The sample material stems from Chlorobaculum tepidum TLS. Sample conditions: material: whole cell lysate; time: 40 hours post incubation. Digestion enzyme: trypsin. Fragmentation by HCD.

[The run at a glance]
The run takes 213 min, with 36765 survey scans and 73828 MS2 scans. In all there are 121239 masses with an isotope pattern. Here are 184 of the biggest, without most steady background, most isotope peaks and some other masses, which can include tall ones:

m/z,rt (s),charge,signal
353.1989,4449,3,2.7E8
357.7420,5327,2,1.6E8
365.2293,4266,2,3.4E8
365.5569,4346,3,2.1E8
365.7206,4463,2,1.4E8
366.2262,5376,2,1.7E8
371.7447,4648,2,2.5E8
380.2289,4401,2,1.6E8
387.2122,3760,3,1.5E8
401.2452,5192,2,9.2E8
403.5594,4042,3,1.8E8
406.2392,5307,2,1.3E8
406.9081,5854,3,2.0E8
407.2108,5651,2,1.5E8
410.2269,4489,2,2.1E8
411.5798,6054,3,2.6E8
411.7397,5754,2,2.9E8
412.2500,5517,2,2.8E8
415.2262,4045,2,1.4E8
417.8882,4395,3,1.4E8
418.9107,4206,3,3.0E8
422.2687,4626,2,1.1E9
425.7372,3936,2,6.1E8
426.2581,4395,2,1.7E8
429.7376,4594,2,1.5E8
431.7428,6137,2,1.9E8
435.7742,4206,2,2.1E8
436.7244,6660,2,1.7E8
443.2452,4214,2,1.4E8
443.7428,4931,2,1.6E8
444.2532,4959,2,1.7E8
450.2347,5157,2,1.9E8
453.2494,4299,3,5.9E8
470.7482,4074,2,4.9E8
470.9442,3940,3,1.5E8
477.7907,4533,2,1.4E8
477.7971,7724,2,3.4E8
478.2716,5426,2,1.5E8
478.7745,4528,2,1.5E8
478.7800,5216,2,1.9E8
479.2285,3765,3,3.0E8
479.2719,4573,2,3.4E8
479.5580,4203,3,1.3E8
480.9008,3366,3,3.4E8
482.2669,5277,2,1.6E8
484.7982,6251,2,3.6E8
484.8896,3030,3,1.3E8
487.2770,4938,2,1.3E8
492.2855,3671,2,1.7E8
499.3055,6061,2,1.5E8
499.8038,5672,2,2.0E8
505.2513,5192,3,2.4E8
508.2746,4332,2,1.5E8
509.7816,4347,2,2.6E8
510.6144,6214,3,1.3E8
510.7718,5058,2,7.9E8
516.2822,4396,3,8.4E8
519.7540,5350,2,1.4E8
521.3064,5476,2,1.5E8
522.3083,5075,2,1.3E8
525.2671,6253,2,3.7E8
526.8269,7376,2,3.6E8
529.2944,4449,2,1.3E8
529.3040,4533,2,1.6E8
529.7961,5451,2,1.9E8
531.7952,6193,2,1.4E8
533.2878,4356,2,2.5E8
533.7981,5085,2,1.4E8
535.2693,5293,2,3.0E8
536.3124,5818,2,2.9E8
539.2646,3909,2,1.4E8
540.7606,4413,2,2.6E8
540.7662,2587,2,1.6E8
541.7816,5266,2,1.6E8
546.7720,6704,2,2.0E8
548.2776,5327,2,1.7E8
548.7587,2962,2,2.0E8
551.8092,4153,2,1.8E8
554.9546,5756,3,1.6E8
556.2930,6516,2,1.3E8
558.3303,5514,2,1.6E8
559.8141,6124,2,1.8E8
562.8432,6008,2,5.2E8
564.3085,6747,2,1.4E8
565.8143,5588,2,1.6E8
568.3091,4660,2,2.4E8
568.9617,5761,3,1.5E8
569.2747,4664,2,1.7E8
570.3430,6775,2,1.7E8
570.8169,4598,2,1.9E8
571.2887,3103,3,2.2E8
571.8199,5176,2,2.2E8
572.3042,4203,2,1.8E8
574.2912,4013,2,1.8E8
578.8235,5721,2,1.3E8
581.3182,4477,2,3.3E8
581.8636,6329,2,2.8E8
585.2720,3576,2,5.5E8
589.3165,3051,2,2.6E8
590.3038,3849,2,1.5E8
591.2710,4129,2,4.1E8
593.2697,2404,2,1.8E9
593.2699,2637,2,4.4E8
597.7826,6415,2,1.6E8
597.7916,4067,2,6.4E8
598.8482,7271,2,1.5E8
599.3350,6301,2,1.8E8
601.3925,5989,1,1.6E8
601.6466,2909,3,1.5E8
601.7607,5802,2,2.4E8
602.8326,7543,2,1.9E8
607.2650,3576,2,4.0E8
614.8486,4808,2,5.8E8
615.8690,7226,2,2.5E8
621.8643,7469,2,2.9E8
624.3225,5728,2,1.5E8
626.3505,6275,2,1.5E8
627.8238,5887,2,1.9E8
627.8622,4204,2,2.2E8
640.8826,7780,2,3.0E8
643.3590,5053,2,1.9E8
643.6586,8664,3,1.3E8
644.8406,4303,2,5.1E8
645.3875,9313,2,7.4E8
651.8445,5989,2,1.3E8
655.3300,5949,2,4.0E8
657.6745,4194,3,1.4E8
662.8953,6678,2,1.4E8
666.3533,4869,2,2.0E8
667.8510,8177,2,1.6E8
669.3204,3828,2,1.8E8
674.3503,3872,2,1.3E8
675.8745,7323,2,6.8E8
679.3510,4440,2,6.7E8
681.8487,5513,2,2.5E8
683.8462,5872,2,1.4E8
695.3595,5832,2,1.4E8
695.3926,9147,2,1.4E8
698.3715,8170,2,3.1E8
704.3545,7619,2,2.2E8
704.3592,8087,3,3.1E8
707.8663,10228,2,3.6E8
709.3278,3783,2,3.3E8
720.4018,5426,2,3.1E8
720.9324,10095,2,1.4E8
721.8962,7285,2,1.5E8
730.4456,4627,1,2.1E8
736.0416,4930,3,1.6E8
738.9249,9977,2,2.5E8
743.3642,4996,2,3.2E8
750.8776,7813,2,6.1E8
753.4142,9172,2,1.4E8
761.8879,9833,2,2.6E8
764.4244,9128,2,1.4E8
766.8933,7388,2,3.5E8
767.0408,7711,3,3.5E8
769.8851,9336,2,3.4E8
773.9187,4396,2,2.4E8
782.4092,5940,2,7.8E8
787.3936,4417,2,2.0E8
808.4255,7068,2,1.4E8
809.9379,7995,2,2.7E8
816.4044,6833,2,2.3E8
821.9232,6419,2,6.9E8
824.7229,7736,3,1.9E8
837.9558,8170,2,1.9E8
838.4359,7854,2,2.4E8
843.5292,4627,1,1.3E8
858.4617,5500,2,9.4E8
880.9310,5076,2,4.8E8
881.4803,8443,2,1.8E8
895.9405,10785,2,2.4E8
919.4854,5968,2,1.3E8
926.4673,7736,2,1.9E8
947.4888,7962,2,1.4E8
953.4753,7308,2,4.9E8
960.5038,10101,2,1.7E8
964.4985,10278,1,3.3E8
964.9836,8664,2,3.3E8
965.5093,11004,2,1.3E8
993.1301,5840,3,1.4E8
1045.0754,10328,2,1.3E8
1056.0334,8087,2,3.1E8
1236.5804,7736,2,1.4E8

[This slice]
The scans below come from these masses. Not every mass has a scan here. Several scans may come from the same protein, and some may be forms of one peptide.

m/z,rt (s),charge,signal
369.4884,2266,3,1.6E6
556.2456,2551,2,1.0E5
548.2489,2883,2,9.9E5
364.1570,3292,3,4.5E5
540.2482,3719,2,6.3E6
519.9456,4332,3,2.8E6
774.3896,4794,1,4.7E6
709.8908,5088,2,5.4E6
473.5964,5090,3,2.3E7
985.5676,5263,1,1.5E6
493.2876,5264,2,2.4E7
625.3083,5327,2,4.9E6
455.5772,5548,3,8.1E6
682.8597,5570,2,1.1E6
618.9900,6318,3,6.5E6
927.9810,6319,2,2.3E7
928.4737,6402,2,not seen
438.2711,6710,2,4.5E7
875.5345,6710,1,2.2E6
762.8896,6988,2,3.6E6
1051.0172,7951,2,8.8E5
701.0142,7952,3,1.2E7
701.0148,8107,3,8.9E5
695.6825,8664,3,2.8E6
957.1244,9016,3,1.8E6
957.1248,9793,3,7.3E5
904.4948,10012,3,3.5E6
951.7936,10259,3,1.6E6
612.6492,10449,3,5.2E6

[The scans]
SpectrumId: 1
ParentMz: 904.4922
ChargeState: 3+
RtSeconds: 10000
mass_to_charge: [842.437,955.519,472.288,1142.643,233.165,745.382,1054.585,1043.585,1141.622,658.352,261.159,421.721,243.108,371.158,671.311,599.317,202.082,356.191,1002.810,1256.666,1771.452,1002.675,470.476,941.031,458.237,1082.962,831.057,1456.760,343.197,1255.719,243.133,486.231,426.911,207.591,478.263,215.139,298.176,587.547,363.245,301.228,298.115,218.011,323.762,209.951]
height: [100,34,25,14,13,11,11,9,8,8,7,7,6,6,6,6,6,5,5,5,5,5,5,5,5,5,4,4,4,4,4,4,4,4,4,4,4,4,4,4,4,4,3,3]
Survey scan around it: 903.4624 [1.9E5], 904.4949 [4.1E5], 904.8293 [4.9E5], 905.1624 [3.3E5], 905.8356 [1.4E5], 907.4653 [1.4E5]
Call: FLGNAILKDAVLSNNSVLPSGEPVTR
P(correct): 90%
Other possibilities: none
Source protein: Pentapeptide repeat family protein (CT2067, Q8KAT8)
Marked peaks: y4 = 472.29; y6 = 658.35; y7 = 745.38; y8 = 842.44; y8^2 = 421.72; y9 = 955.52; y9^2 = 478.26; y10 = 1054.59; y11 = 1141.62; b2 = 261.16; b10 = 1043.59; b11 = 1142.64; b5-NH3 = 486.23; b6-NH3 = 599.32; a2 = 233.17; int(SN) = 202.08; int(GNA) = 243.11; int(LPS) = 298.18; int(LGNA) = 356.19; int(PSGE) = 371.16

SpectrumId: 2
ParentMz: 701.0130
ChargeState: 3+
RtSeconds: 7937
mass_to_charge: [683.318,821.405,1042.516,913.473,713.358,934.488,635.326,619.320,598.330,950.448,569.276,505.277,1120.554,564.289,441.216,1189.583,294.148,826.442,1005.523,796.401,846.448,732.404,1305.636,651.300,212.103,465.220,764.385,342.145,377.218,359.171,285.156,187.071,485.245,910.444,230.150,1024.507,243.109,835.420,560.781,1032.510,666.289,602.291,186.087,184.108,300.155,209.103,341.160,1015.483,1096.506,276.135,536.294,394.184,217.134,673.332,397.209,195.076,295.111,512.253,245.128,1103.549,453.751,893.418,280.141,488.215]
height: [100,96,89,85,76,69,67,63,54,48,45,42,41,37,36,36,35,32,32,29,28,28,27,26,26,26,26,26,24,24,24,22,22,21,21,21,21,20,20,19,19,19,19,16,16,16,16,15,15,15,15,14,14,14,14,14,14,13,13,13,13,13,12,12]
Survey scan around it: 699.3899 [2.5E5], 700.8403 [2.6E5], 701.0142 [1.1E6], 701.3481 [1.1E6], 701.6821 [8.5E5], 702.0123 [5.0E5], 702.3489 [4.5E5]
Call: AVNAAHAWLADANLNGAFM(ox)K
P(correct): 99%
Other possibilities: none
Source protein: Pentapeptide repeat family protein (CT2067, Q8KAT8)
Marked peaks: y2 = 294.15; y3 = 441.22; y4 = 512.25; y5 = 569.28; y6 = 683.32; y7 = 796.40; y8 = 910.44; y10 = 1096.51; b3 = 285.16; b6 = 564.29; b7 = 635.33; b8 = 821.41; b9 = 934.49; b10 = 1005.52; b11 = 1120.55; b11^2 = 560.78; b13 = 1305.64; y2-CH4SO = 230.15; y2-H2O = 276.14; y3-CH4SO = 377.22; y5-CH4SO = 505.28; y6-CH4SO = 619.32; y6-NH3 = 666.29; y7-CH4SO = 732.40; y8-CH4SO = 846.45; y8-NH3 = 893.42; y10-CH4SO = 1032.51; y11-CH4SO = 1103.55; a6 = 536.29; int(NGA) = 243.11; int(AAH) = 280.14; int(LAD) = 300.16; int(NAAH) = 394.18

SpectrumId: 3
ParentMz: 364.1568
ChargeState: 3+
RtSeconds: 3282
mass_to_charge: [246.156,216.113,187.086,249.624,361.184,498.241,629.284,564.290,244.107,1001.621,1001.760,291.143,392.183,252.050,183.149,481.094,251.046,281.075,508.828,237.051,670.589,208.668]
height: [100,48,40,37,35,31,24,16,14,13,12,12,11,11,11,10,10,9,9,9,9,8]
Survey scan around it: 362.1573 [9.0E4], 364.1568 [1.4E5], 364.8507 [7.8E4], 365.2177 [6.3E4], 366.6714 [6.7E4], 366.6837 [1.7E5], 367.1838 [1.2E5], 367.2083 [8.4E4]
Call: GWAM(ox)MHDAR
P(correct): 95%
Other possibilities: none
Source protein: Pentapeptide repeat family protein (CT2067, Q8KAT8)
Marked peaks: y2 = 246.16; y3 = 361.18; y4 = 498.24; y4^2 = 249.62; y5 = 629.28; b2 = 244.11; a2 = 216.11

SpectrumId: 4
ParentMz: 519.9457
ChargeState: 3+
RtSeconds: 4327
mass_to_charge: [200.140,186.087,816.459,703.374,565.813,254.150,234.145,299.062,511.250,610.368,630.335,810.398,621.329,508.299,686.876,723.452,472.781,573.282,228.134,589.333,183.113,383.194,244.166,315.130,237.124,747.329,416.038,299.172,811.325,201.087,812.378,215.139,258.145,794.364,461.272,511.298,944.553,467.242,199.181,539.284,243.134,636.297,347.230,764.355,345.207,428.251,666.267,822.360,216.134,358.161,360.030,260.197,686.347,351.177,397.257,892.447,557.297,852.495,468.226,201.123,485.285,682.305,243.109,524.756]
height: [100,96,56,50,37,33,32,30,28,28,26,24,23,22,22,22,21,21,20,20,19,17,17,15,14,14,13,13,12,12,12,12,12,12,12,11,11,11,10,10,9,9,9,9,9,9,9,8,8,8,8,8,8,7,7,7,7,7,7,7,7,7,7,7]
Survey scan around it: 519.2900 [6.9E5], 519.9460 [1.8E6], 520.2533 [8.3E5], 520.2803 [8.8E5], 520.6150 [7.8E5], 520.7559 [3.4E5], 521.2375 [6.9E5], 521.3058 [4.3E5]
Call: ANLEDAKLNGANLSK
P(correct): 99%
Other possibilities: none
Source protein: Pentapeptide repeat family protein (CT2067, Q8KAT8)
Marked peaks: y2 = 234.15; y3 = 347.23; y4 = 461.27; y6 = 589.33; y7 = 703.37; y8 = 816.46; y9 = 944.55; y9^2 = 472.78; y10^2 = 508.30; y11^2 = 565.81; y12^2 = 630.34; y13^2 = 686.88; b2 = 186.09; b3 = 299.17; y2-H2O = 216.13; y5-NH3^2 = 258.15; y7-NH3 = 686.35; y11-NH3^2 = 557.30; y12-H2O^2 = 621.33; int(LS-H2O) = 183.11; int(AK) = 200.14; int(LS) = 201.12; int(LE-CO) = 215.14; int(NL) = 228.13; int(NGA) = 243.11; int(LE) = 243.13; int(LED) = 358.16; int(DAKL) = 428.25

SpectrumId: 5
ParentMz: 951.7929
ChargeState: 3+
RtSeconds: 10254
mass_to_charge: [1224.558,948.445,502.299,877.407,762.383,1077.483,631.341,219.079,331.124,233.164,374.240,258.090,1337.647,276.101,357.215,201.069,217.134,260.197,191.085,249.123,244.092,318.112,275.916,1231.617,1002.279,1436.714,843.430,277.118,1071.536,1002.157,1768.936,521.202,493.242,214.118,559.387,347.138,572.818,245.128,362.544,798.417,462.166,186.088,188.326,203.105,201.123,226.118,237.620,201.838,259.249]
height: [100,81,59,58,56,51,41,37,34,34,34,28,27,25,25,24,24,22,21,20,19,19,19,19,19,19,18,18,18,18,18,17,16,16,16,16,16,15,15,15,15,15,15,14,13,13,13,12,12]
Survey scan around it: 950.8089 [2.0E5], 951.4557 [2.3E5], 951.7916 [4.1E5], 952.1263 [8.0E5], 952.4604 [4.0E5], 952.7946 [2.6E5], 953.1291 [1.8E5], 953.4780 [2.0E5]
Call: MSGADLEQASLKDAVLFEADMEGANLK
P(correct): 99%
Other possibilities: none
Source protein: Pentapeptide repeat family protein (CT2067, Q8KAT8)
Marked peaks: y2 = 260.20; y3 = 374.24; y5 = 502.30; y6 = 631.34; y7 = 762.38; y8 = 877.41; y9 = 948.45; y10 = 1077.48; y11 = 1224.56; y12 = 1337.65; y13 = 1436.71; b2 = 219.08; b3 = 276.10; b4 = 347.14; b5 = 462.17; y3-NH3 = 357.22; b2-H2O = 201.07; b3-H2O = 258.09; a2 = 191.09; int(AN) = 186.09; int(SL) = 201.12; int(GAD) = 244.09; int(FE-CO) = 249.12; int(FE) = 277.12; int(ADM) = 318.11; int(SGAD) = 331.12

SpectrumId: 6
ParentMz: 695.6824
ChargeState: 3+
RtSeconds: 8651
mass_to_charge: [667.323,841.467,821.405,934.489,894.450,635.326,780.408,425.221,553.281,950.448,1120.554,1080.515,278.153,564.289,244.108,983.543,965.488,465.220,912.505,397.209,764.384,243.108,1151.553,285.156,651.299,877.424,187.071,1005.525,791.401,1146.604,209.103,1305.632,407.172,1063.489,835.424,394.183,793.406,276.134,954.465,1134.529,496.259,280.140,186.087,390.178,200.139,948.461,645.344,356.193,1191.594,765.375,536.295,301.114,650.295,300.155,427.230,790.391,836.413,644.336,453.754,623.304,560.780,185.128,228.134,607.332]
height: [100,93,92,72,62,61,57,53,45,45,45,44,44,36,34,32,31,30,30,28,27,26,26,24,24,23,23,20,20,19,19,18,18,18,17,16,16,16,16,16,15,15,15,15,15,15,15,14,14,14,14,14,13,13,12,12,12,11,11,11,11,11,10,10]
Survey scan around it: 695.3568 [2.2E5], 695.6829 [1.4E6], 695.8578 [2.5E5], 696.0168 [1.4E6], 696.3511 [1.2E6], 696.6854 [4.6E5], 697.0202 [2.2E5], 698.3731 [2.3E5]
Relative to scan 2, this peptide measures about 15.99 Da lighter. Recurring here: scan 2's b6, b7, b8, b9, b10, b11, b11^2 and b13. Shifted by that mass: scan 2's y2 to 278.15, y3 to 425.22, y4 to 496.26, y5 to 553.28, y6 to 667.32.
Call: AVNAAHAWLADANLNGAFMK
P(correct): 99%
Other possibilities: none
Source protein: Pentapeptide repeat family protein (CT2067, Q8KAT8)
Marked peaks: y2 = 278.15; y3 = 425.22; y4 = 496.26; y5 = 553.28; y6 = 667.32; y7 = 780.41; y8 = 894.45; y9 = 965.49; y10 = 1080.52; y11 = 1151.55; b3 = 285.16; b4 = 356.19; b5 = 427.23; b6 = 564.29; b7 = 635.33; b8 = 821.41; b9 = 934.49; b10 = 1005.53; b11 = 1120.55; b11^2 = 560.78; b12 = 1191.59; b13 = 1305.63; y6-NH3 = 650.30; y8-NH3 = 877.42; y9-NH3 = 948.46; y10-NH3 = 1063.49; y11-NH3 = 1134.53; a6 = 536.30; a7 = 607.33; a8 = 793.41; int(LA) = 185.13; int(NA) = 186.09; int(AD) = 187.07; int(NL-CO) = 200.14; int(AH) = 209.10; int(NL) = 228.13; int(NGA) = 243.11; int(GAF) = 276.13; int(AAH) = 280.14; int(LAD) = 300.16; int(DAN) = 301.11; int(NGAF) = 390.18; int(NAAH) = 394.18; int(GAFM) = 407.17

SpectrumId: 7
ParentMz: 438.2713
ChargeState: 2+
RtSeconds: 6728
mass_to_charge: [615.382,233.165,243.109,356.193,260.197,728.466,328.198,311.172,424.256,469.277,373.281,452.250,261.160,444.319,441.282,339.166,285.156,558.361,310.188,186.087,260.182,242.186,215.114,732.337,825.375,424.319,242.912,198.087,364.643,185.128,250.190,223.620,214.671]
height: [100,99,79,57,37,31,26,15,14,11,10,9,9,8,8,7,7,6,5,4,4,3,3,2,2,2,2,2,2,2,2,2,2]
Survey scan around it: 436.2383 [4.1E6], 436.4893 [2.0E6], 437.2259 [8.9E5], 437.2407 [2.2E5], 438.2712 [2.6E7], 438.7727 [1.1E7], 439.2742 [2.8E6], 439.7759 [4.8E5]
Call: FLGNAILK
P(correct): 99%
Other possibilities: none
Source protein: Pentapeptide repeat family protein (CT2067, Q8KAT8)
Marked peaks: y2 = 260.20; y3 = 373.28; y4 = 444.32; y5 = 558.36; y6 = 615.38; y7 = 728.47; b2 = 261.16; y2-H2O = 242.19; a2 = 233.17; int(AI) = 185.13; int(NA) = 186.09; int(GNA) = 243.11; int(LGN) = 285.16; int(LGNA) = 356.19

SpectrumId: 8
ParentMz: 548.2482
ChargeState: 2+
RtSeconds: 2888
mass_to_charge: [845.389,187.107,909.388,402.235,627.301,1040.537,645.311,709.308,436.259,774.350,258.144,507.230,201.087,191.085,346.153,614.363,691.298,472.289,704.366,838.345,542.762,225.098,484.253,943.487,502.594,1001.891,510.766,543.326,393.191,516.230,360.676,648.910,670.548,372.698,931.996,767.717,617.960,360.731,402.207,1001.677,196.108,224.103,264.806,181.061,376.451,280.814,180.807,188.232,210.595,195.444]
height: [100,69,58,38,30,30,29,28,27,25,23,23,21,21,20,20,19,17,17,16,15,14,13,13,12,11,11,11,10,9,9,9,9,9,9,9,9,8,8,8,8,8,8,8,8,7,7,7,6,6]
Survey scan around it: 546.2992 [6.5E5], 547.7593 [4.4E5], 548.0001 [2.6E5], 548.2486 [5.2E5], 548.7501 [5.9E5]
Call: SVAEW(ox)NAM(ox)R
P(correct): 90%
Other possibilities: none
Source protein: Pentapeptide repeat family protein (CT2067, Q8KAT8)
Marked peaks: y3 = 393.19; y4 = 507.23; y5 = 709.31; y6 = 838.35; y7 = 909.39; b2 = 187.11; b3 = 258.14; y5-CH4SO = 645.31; y6-CH4SO = 774.35; y7-CH4SO = 845.39

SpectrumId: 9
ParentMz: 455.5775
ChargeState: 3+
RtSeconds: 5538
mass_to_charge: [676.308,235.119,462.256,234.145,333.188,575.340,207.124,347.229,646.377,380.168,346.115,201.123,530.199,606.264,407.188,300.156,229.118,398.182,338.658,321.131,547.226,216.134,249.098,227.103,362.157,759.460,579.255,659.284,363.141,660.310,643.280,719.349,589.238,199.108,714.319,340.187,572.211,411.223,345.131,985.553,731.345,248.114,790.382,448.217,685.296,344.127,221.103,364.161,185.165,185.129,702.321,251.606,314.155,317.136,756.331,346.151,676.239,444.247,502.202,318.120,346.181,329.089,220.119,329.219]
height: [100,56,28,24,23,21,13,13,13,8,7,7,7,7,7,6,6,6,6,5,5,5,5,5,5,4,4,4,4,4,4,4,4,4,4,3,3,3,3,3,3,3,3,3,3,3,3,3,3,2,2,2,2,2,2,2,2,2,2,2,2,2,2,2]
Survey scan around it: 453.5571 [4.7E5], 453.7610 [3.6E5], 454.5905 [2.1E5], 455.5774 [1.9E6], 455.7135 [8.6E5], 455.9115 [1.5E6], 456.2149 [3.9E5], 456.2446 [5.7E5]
Call: NQHPELAIDLSK
P(correct): 99%
Other possibilities: none
Source protein: Pentapeptide repeat family protein (CT2067, Q8KAT8)
Marked peaks: y2 = 234.15; y3 = 347.23; y4 = 462.26; y5 = 575.34; y6 = 646.38; y7 = 759.46; y9 = 985.55; b3 = 380.17; b5 = 606.26; b6 = 719.35; b7 = 790.38; y2-H2O = 216.13; y3-H2O = 329.22; y4-H2O = 444.25; b3-H2O = 362.16; b3-NH3 = 363.14; b5-NH3 = 589.24; b6-NH3 = 702.32; int(AID) = 300.16; int(PEL) = 340.19; int(HPE-H2O) = 346.15; int(HPE) = 364.16; int(PELA) = 411.22

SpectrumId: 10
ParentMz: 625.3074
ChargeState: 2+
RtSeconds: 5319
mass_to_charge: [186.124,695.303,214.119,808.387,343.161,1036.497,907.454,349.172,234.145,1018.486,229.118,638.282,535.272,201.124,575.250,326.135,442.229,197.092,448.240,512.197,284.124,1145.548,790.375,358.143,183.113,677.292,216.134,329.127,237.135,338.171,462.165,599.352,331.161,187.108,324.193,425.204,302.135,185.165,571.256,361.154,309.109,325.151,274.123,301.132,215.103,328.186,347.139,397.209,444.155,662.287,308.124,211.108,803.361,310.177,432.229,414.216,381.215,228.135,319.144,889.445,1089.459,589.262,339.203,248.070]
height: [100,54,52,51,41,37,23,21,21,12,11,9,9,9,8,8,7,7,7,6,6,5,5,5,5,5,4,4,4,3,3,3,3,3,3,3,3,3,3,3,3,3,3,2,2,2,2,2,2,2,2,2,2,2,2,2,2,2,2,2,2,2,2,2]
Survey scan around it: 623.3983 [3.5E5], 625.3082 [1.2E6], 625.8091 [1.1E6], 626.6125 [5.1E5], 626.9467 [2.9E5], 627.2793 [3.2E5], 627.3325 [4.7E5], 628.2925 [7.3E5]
Call: MSGADLEQASLK
P(correct): 85%
Other possibilities: something else 15%
Source protein: Pentapeptide repeat family protein (CT2067, Q8KAT8)
Marked peaks: b4 = 347.14; b5 = 462.17; b6 = 575.25; b4-H2O = 329.13; b5-H2O = 444.16; a4 = 319.14

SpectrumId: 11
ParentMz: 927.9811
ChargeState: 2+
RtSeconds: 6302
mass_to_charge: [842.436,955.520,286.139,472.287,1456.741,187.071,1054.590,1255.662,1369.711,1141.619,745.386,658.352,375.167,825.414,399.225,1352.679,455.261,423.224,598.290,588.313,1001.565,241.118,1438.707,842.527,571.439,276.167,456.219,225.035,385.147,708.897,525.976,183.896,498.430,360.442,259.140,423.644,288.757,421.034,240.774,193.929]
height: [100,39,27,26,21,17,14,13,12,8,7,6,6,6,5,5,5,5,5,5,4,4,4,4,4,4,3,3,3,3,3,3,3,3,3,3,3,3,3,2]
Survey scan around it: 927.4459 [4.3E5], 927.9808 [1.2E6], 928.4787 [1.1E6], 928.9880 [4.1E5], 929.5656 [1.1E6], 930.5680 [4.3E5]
Relative to scan 1, the neutral mass is about 856.51 Da lighter. The peaks in common include that scan's y4, y6, y7, y8, y9, y10 and y11. Shifted by that mass: scan 1's b10 to 187.07 (b2 here), b11 to 286.14 (b3 here).
Call: DAVLSNNSVLPSGEPVTR
P(correct): 99%
Other possibilities: none
Source protein: Pentapeptide repeat family protein (CT2067, Q8KAT8)
Marked peaks: y2 = 276.17; y4 = 472.29; y6 = 658.35; y7 = 745.39; y8 = 842.44; y9 = 955.52; y10 = 1054.59; y11 = 1141.62; y12 = 1255.66; y13 = 1369.71; y14 = 1456.74; b2 = 187.07; b3 = 286.14; b4 = 399.23; y2-NH3 = 259.14; y4-NH3 = 455.26; y8-NH3 = 825.41; y13-NH3 = 1352.68

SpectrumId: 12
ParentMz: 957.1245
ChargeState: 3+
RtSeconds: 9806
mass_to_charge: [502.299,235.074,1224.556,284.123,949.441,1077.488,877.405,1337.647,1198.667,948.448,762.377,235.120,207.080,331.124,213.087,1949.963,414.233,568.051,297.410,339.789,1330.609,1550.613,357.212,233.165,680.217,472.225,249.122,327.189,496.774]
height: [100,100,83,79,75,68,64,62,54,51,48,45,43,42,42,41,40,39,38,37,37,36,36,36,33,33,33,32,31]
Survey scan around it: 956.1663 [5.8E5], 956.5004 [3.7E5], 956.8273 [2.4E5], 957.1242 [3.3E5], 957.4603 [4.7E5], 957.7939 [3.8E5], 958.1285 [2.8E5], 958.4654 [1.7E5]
Compared with scan 5, this peptide measures about 15.99 Da heavier. Shared peaks include scan 5's y5, y7, y8, y9, y10, y11 and y12. Moved by the same mass: scan 5's b2 to 235.07.
Call: M(ox)SGADLEQASLKDAVLFEADMEGANLK
P(correct): 90%
Other possibilities: none
Source protein: Pentapeptide repeat family protein (CT2067, Q8KAT8)
Marked peaks: y5 = 502.30; y7 = 762.38; y8 = 877.41; y9 = 948.45; y10 = 1077.49; y11 = 1224.56; y12 = 1337.65; b2 = 235.07; y3-NH3 = 357.21; a2 = 207.08; int(SGAD) = 331.12; int(KDAV) = 414.23

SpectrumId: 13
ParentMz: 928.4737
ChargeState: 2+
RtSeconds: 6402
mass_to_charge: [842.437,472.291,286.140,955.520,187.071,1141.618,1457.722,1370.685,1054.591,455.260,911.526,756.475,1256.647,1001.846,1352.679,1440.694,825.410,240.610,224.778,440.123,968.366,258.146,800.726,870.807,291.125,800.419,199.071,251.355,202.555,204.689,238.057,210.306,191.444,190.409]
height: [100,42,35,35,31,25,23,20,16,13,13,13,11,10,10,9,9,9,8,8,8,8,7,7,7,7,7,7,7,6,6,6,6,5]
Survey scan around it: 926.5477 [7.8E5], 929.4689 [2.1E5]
Compared with scan 11, this peptide measures about 0.99 Da heavier. Shared peaks include scan 11's b2, b3, y4, y8, y9, y10 and y11. Moved by the same mass: scan 11's y12 to 1256.65, y13 to 1370.69, y14 to 1457.72.
Call: DAVLSNN(deam)SVLPSGEPVTR
P(correct): 95%
Other possibilities: none
Source protein: Pentapeptide repeat family protein (CT2067, Q8KAT8)
Marked peaks: y4 = 472.29; y8 = 842.44; y9 = 955.52; y10 = 1054.59; y11 = 1141.62; y12 = 1256.65; y13 = 1370.69; y14 = 1457.72; b2 = 187.07; b3 = 286.14; y4-NH3 = 455.26; y8-NH3 = 825.41; y13-H2O = 1352.68; y14-NH3 = 1440.69; a3 = 258.15

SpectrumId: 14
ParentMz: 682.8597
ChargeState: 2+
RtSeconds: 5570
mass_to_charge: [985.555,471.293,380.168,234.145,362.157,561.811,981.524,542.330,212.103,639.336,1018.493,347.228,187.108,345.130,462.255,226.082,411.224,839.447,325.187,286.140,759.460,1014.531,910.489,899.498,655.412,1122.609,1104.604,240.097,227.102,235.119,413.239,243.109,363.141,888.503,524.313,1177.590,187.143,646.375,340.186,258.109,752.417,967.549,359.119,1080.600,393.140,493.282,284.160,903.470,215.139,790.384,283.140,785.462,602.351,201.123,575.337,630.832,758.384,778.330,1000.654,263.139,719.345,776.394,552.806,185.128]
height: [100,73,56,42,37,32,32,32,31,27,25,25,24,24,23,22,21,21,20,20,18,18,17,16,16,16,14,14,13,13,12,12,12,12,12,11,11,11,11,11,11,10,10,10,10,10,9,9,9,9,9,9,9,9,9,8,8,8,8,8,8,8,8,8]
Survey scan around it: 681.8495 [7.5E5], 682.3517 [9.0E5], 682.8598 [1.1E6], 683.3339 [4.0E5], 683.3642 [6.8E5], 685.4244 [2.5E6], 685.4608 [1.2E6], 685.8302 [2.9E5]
Same neutral mass as scan 9, in a different charge state. Recurring here: scan 9's b7, y2, y3, y4, y5, y6, y7 and y9.
Call: NQHPELAIDLSK
P(correct): 99%
Other possibilities: none
Source protein: Pentapeptide repeat family protein (CT2067, Q8KAT8)
Marked peaks: y2 = 234.15; y3 = 347.23; y4 = 462.26; y5 = 575.34; y6 = 646.38; y7 = 759.46; y8 = 888.50; y9 = 985.56; y9^2 = 493.28; y10 = 1122.61; y10^2 = 561.81; b2 = 243.11; b3 = 380.17; b6 = 719.35; b7 = 790.38; b8 = 903.47; b9 = 1018.49; y9-H2O = 967.55; y10-H2O = 1104.60; y10-H2O^2 = 552.81; b2-NH3 = 226.08; b3-H2O = 362.16; b3-NH3 = 363.14; int(LA) = 185.13; int(LS) = 201.12; int(PE) = 227.10; int(HP) = 235.12; int(PEL) = 340.19; int(PELA) = 411.22; int(LAID) = 413.24; int(PELAID) = 639.34

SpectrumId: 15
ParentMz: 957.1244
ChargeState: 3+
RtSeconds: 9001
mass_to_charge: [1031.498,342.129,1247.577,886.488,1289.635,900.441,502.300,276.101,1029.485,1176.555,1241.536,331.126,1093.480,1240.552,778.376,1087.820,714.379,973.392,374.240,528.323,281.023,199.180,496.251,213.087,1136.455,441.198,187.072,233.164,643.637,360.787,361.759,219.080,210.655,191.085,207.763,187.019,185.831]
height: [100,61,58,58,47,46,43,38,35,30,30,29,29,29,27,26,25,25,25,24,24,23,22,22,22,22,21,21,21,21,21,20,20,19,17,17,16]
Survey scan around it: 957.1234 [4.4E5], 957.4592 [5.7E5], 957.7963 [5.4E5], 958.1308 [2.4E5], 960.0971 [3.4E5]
Against scan 5, the neutral mass is about 15.99 Da heavier. Shared peaks include scan 5's b2, b3, y3 and y5. Shifted by that mass: scan 5's y7 to 778.38, y10 to 1093.48, y11 to 1240.55.
Call: MSGADLEQASLKDAVLFEADM(ox)EGANLK
P(correct): 90%
Other possibilities: none
Source protein: Pentapeptide repeat family protein (CT2067, Q8KAT8)
Marked peaks: y3 = 374.24; y5 = 502.30; y7 = 778.38; y10 = 1093.48; y11 = 1240.55; b2 = 219.08; b3 = 276.10; y7-CH4SO = 714.38; y9-CH4SO = 900.44; y10-CH4SO = 1029.49; y11-CH4SO = 1176.56; y12-CH4SO = 1289.64; b10-NH3 = 973.39; a2 = 191.09; int(SGAD) = 331.13

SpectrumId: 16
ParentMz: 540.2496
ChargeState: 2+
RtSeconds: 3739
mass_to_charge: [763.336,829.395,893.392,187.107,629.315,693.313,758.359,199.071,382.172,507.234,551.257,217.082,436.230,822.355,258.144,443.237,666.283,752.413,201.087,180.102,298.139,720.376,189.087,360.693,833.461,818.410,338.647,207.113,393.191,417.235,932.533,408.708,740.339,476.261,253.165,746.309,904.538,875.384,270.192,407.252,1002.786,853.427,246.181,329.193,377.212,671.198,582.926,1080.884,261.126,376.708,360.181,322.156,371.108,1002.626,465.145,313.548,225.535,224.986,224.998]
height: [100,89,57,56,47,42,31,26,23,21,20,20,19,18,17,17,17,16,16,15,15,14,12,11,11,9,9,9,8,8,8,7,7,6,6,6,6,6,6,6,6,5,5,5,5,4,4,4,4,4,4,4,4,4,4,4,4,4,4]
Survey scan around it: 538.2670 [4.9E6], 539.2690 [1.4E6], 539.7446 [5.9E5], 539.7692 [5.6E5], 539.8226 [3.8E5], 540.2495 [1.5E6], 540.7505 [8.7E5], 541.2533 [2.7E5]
Relative to scan 8, this peptide measures about 16.00 Da lighter. Recurring here: that scan's b2, b3, y3 and y4. Moved by the same mass: scan 8's y5 to 693.31, y6 to 822.36, y7 to 893.39.
Call: SVAEWNAM(ox)R
P(correct): 99%
Other possibilities: none
Source protein: Pentapeptide repeat family protein (CT2067, Q8KAT8)
Marked peaks: y2 = 322.16; y3 = 393.19; y4 = 507.23; y5 = 693.31; y6 = 822.36; y7 = 893.39; b2 = 187.11; b3 = 258.14; y3-CH4SO = 329.19; y4-CH4SO = 443.24; y5-CH4SO = 629.32; y5-NH3^2 = 338.65; y6-CH4SO = 758.36; y7-CH4SO = 829.40; y7-H2O = 875.38; b7-H2O = 740.34
Likely interfering peptide: DTVPDDNFR, 2+, precursor 539.74. Ions: b2 = 217.08; y3 = 436.23; y4 = 551.26; y5 = 666.28; y6 = 763.34

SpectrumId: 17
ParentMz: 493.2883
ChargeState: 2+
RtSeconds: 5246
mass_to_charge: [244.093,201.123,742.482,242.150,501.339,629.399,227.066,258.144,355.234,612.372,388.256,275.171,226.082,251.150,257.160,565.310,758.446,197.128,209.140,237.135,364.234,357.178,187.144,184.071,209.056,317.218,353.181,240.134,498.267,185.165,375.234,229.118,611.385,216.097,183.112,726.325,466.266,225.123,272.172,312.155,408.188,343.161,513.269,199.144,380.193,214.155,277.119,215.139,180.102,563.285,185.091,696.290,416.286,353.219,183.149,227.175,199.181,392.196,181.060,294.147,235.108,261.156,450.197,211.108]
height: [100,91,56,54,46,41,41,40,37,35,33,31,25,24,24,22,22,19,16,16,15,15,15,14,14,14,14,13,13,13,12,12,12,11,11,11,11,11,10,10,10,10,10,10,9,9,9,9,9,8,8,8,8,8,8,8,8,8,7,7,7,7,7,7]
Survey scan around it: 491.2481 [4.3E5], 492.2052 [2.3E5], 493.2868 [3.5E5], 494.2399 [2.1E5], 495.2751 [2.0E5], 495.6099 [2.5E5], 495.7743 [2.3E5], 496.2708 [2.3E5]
Call: DQLQLLQK
P(correct): 99%
Other possibilities: none
Source protein: Pentapeptide repeat family protein (CT2067, Q8KAT8)
Marked peaks: y2 = 275.17; y3 = 388.26; y4 = 501.34; y5 = 629.40; y6 = 742.48; b2 = 244.09; b3 = 357.18; y2-H2O = 257.16; y2-NH3 = 258.14; y5-NH3 = 612.37; b2-H2O = 226.08; b2-NH3 = 227.07; a2 = 216.10; int(LQL) = 355.23

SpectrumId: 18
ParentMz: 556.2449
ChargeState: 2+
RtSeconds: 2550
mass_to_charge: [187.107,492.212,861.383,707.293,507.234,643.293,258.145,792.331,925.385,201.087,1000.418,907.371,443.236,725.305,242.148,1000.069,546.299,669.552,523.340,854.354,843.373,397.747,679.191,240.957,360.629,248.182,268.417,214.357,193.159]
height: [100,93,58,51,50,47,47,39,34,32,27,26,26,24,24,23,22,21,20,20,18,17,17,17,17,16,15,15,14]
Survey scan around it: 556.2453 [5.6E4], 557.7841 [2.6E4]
Relative to scan 8, this peptide measures about 15.99 Da heavier. The peaks in common include that scan's b2, b3 and y4. Shifted by that mass: that scan's y5 to 725.31, y6 to 854.35, y7 to 925.39.
Call: SVAEW(diox)NAM(ox)R
P(correct): 90%
Other possibilities: none
Source protein: Pentapeptide repeat family protein (CT2067, Q8KAT8)
Marked peaks: y4 = 507.23; y5 = 725.31; y6 = 854.35; y7 = 925.39; b2 = 187.11; b3 = 258.15; y4-CH4SO = 443.24; y7-CH4SO = 861.38; y7-H2O = 907.37

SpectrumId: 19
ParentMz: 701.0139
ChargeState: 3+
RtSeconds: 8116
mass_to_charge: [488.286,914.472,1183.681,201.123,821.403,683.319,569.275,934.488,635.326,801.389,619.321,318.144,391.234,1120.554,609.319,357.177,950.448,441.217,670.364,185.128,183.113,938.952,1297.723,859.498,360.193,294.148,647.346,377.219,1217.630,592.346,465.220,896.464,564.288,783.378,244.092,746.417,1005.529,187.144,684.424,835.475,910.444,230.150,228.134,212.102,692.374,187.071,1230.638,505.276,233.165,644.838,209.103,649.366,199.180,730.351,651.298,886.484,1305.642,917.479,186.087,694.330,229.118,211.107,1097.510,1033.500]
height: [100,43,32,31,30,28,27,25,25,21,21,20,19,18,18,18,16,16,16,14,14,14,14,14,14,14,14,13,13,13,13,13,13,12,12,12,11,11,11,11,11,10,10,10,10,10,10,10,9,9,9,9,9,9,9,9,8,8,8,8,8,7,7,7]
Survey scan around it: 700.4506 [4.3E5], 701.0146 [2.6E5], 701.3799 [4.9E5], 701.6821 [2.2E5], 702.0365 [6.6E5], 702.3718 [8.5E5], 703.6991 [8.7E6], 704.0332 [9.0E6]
The same precursor as scan 2, but 3 min later. Shared peaks include scan 2's b10, b11, b13, y2, y3, y5, y6 and y8.
Call: AVNAAHAWLADANLNGAFM(ox)K
P(correct): 99%
Other possibilities: none
Source protein: Pentapeptide repeat family protein (CT2067, Q8KAT8)
Marked peaks: y2 = 294.15; y3 = 441.22; y5 = 569.28; y6 = 683.32; y8 = 910.44; b6 = 564.29; b7 = 635.33; b8 = 821.40; b9 = 934.49; b10 = 1005.53; b11 = 1120.55; b13 = 1305.64; y2-CH4SO = 230.15; y3-CH4SO = 377.22; y5-CH4SO = 505.28; y6-CH4SO = 619.32; y9-CH4SO = 917.48
Likely interfering peptide: STFINEINPNIIVTEGGRK, 3+, precursor 701.38. Ions: y6 = 647.35; y7 = 746.42; y8 = 859.50; y11 = 1183.68; y12 = 1297.72

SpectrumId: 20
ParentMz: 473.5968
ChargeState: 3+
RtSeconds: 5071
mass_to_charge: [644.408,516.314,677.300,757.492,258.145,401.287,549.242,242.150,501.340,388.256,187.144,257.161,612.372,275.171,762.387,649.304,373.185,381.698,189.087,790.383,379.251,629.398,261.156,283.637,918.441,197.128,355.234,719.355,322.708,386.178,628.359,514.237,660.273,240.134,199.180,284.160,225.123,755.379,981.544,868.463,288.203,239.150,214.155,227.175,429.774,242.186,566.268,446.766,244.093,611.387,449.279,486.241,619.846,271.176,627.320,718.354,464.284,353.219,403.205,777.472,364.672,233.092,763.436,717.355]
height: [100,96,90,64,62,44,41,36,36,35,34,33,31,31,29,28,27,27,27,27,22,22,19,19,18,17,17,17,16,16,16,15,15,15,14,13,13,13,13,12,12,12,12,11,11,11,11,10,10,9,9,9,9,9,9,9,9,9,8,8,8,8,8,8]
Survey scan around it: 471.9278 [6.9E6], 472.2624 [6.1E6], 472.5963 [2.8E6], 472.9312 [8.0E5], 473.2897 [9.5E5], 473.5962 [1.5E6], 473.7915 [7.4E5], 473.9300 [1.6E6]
Against scan 17, this peptide measures about 433.21 Da heavier. Shared peaks include scan 17's y2, y3, y4 and y5. Moved by the same mass: scan 17's b2 to 677.30 (b5 here), b3 to 790.38 (b6 here).
Call: YNRDQLQLLQK
P(correct): 99%
Other possibilities: none
Source protein: Pentapeptide repeat family protein (CT2067, Q8KAT8)
Marked peaks: y2 = 275.17; y3 = 388.26; y4 = 501.34; y5 = 629.40; y10^2 = 628.36; b4 = 549.24; b5 = 677.30; b6 = 790.38; b7 = 918.44; y2-H2O = 257.16; y2-NH3 = 258.15; y5-NH3 = 612.37; y10-NH3^2 = 619.85; b5-NH3 = 660.27; a5 = 649.30; a6 = 762.39; int(LQL) = 355.23; int(NRD) = 386.18; int(NRDQ) = 514.24

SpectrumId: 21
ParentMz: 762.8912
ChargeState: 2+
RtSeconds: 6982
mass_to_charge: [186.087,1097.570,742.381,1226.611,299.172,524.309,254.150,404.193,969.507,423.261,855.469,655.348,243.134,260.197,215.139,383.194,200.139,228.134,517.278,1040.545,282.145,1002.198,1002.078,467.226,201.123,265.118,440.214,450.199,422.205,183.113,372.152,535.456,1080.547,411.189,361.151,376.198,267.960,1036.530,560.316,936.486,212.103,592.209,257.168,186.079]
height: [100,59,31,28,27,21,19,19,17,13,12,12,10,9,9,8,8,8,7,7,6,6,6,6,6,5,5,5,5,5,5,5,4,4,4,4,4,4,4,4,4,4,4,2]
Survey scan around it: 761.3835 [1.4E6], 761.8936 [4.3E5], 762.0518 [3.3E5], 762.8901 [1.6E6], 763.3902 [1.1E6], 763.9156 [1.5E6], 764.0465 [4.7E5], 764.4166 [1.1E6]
Call: ANLEGANLSMTYLK
P(correct): 99%
Other possibilities: none
Source protein: Pentapeptide repeat family protein (CT2067, Q8KAT8)
Marked peaks: y2 = 260.20; y3 = 423.26; y4 = 524.31; y5 = 655.35; y6 = 742.38; y7 = 855.47; y8 = 969.51; y9 = 1040.55; y10 = 1097.57; y11 = 1226.61; b2 = 186.09; b3 = 299.17; y10-NH3 = 1080.55; b3-NH3 = 282.15; b4-NH3 = 411.19; b5-H2O = 467.23; int(LS-H2O) = 183.11; int(NL-CO) = 200.14; int(LS) = 201.12; int(LE-CO) = 215.14; int(NL) = 228.13; int(LE) = 243.13; int(TY) = 265.12; int(EGAN) = 372.15

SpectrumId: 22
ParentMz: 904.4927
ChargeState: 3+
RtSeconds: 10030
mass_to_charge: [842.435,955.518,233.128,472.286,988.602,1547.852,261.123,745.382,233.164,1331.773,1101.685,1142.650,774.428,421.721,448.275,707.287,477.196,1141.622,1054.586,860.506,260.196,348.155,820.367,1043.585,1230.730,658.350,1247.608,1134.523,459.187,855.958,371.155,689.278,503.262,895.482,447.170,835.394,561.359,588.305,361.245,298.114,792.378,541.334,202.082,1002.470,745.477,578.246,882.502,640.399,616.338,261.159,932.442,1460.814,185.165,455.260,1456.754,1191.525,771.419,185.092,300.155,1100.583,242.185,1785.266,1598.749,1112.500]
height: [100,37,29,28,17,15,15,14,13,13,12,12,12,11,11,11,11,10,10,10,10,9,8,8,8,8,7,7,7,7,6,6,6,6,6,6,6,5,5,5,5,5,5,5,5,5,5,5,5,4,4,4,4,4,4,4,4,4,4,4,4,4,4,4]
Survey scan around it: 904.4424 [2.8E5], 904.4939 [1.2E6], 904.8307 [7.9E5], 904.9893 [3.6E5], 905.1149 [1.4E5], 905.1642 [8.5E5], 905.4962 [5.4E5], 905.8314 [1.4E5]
The same precursor as scan 1. The peaks in common include that scan's y4, y6, y7, y8, y8^2, y9, y10 and y11.
Call: FLGNAILKDAVLSNNSVLPSGEPVTR
P(correct): 99%
Other possibilities: none
Source protein: Pentapeptide repeat family protein (CT2067, Q8KAT8)
Marked peaks: y4 = 472.29; y6 = 658.35; y7 = 745.38; y8 = 842.44; y8^2 = 421.72; y9 = 955.52; y10 = 1054.59; y11 = 1141.62; b2 = 261.16; b5 = 503.26; b6 = 616.34; b10 = 1043.59; b11 = 1142.65; y4-NH3 = 455.26; a2 = 233.16; int(PS) = 185.09; int(SN) = 202.08; int(LK) = 242.19; int(PSGE) = 371.16

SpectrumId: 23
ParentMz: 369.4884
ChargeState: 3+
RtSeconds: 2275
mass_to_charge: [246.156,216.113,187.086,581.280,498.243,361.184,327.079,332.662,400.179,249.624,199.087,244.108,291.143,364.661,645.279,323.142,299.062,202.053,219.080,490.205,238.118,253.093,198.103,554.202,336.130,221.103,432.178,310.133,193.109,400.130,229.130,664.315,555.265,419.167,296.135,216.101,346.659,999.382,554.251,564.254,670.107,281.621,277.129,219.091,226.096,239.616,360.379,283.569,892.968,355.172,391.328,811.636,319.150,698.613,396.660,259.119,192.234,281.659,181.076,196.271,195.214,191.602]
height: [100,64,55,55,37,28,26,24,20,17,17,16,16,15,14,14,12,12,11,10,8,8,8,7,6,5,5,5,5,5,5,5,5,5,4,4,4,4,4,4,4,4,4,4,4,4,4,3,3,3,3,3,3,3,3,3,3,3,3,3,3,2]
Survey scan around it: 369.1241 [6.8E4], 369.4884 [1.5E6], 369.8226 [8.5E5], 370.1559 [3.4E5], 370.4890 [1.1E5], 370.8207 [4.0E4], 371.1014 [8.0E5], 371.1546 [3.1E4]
Against scan 3, this peptide measures about 15.99 Da heavier. The peaks in common include that scan's b2, y2, y3, y4 and y4^2. Shifted by that mass: scan 3's y5 to 645.28.
Call: GWAM(ox)M(ox)HDAR
P(correct): 99%
Other possibilities: none
Source protein: Pentapeptide repeat family protein (CT2067, Q8KAT8)
Marked peaks: y2 = 246.16; y3 = 361.18; y4 = 498.24; y4^2 = 249.62; y5 = 645.28; y5^2 = 323.14; y6^2 = 396.66; y7^2 = 432.18; b2 = 244.11; y2-NH3 = 229.13; y5-CH4SO = 581.28; y5-CH4SO^2 = 291.14; y6-CH4SO^2 = 364.66; y7-CH4SO^2 = 400.18; b2-H2O = 226.10; a2 = 216.11; int(AM(ox)) = 219.08; int(HD) = 253.09; int(M(ox)HD) = 400.13

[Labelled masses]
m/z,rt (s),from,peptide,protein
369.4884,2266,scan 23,GWAM(ox)M(ox)HDAR,Pentapeptide repeat family protein (Q8KAT8)
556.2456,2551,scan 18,SVAEW(diox)NAM(ox)R,Pentapeptide repeat family protein (Q8KAT8)
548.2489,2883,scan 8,SVAEW(ox)NAM(ox)R,Pentapeptide repeat family protein (Q8KAT8)
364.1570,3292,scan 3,GWAM(ox)MHDAR,Pentapeptide repeat family protein (Q8KAT8)
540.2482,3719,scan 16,SVAEWNAM(ox)R,Pentapeptide repeat family protein (Q8KAT8)
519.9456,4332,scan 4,ANLEDAKLNGANLSK,Pentapeptide repeat family protein (Q8KAT8)
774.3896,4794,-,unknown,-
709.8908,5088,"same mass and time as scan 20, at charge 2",YNRDQLQLLQK,Pentapeptide repeat family protein (Q8KAT8)
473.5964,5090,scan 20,YNRDQLQLLQK,Pentapeptide repeat family protein (Q8KAT8)
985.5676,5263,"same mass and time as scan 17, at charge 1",DQLQLLQK,Pentapeptide repeat family protein (Q8KAT8)
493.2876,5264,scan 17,DQLQLLQK,Pentapeptide repeat family protein (Q8KAT8)
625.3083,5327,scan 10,MSGADLEQASLK,Pentapeptide repeat family protein (Q8KAT8)
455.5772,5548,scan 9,NQHPELAIDLSK,Pentapeptide repeat family protein (Q8KAT8)
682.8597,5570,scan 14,NQHPELAIDLSK,Pentapeptide repeat family protein (Q8KAT8)
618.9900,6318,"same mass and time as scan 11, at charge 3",DAVLSNNSVLPSGEPVTR,Pentapeptide repeat family protein (Q8KAT8)
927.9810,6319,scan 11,DAVLSNNSVLPSGEPVTR,Pentapeptide repeat family protein (Q8KAT8)
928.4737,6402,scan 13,DAVLSNN(deam)SVLPSGEPVTR,Pentapeptide repeat family protein (Q8KAT8)
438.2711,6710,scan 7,FLGNAILK,Pentapeptide repeat family protein (Q8KAT8)
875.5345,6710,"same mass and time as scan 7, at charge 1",FLGNAILK,Pentapeptide repeat family protein (Q8KAT8)
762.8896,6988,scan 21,ANLEGANLSMTYLK,Pentapeptide repeat family protein (Q8KAT8)
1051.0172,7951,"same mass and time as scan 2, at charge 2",AVNAAHAWLADANLNGAFM(ox)K,Pentapeptide repeat family protein (Q8KAT8)
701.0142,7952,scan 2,AVNAAHAWLADANLNGAFM(ox)K,Pentapeptide repeat family protein (Q8KAT8)
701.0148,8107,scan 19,AVNAAHAWLADANLNGAFM(ox)K,Pentapeptide repeat family protein (Q8KAT8)
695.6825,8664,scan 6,AVNAAHAWLADANLNGAFMK,Pentapeptide repeat family protein (Q8KAT8)
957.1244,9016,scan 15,MSGADLEQASLKDAVLFEADM(ox)EGANLK,Pentapeptide repeat family protein (Q8KAT8)
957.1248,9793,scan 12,M(ox)SGADLEQASLKDAVLFEADMEGANLK,Pentapeptide repeat family protein (Q8KAT8)
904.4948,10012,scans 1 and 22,FLGNAILKDAVLSNNSVLPSGEPVTR,Pentapeptide repeat family protein (Q8KAT8)
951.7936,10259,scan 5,MSGADLEQASLKDAVLFEADMEGANLK,Pentapeptide repeat family protein (Q8KAT8)
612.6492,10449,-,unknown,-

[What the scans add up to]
- Scans 1, 2, 3, 4, 5, 6, 7, 8, 9, 10, 11, 12, 13, 14, 15, 16, 17, 18, 19, 20, 21, 22 and 23: 13 peptides of Pentapeptide repeat family protein (CT2067, Q8KAT8). These scans cover residues 26-72, 88-101, 107-126, 145-171 and 180-214 of its 439 residues.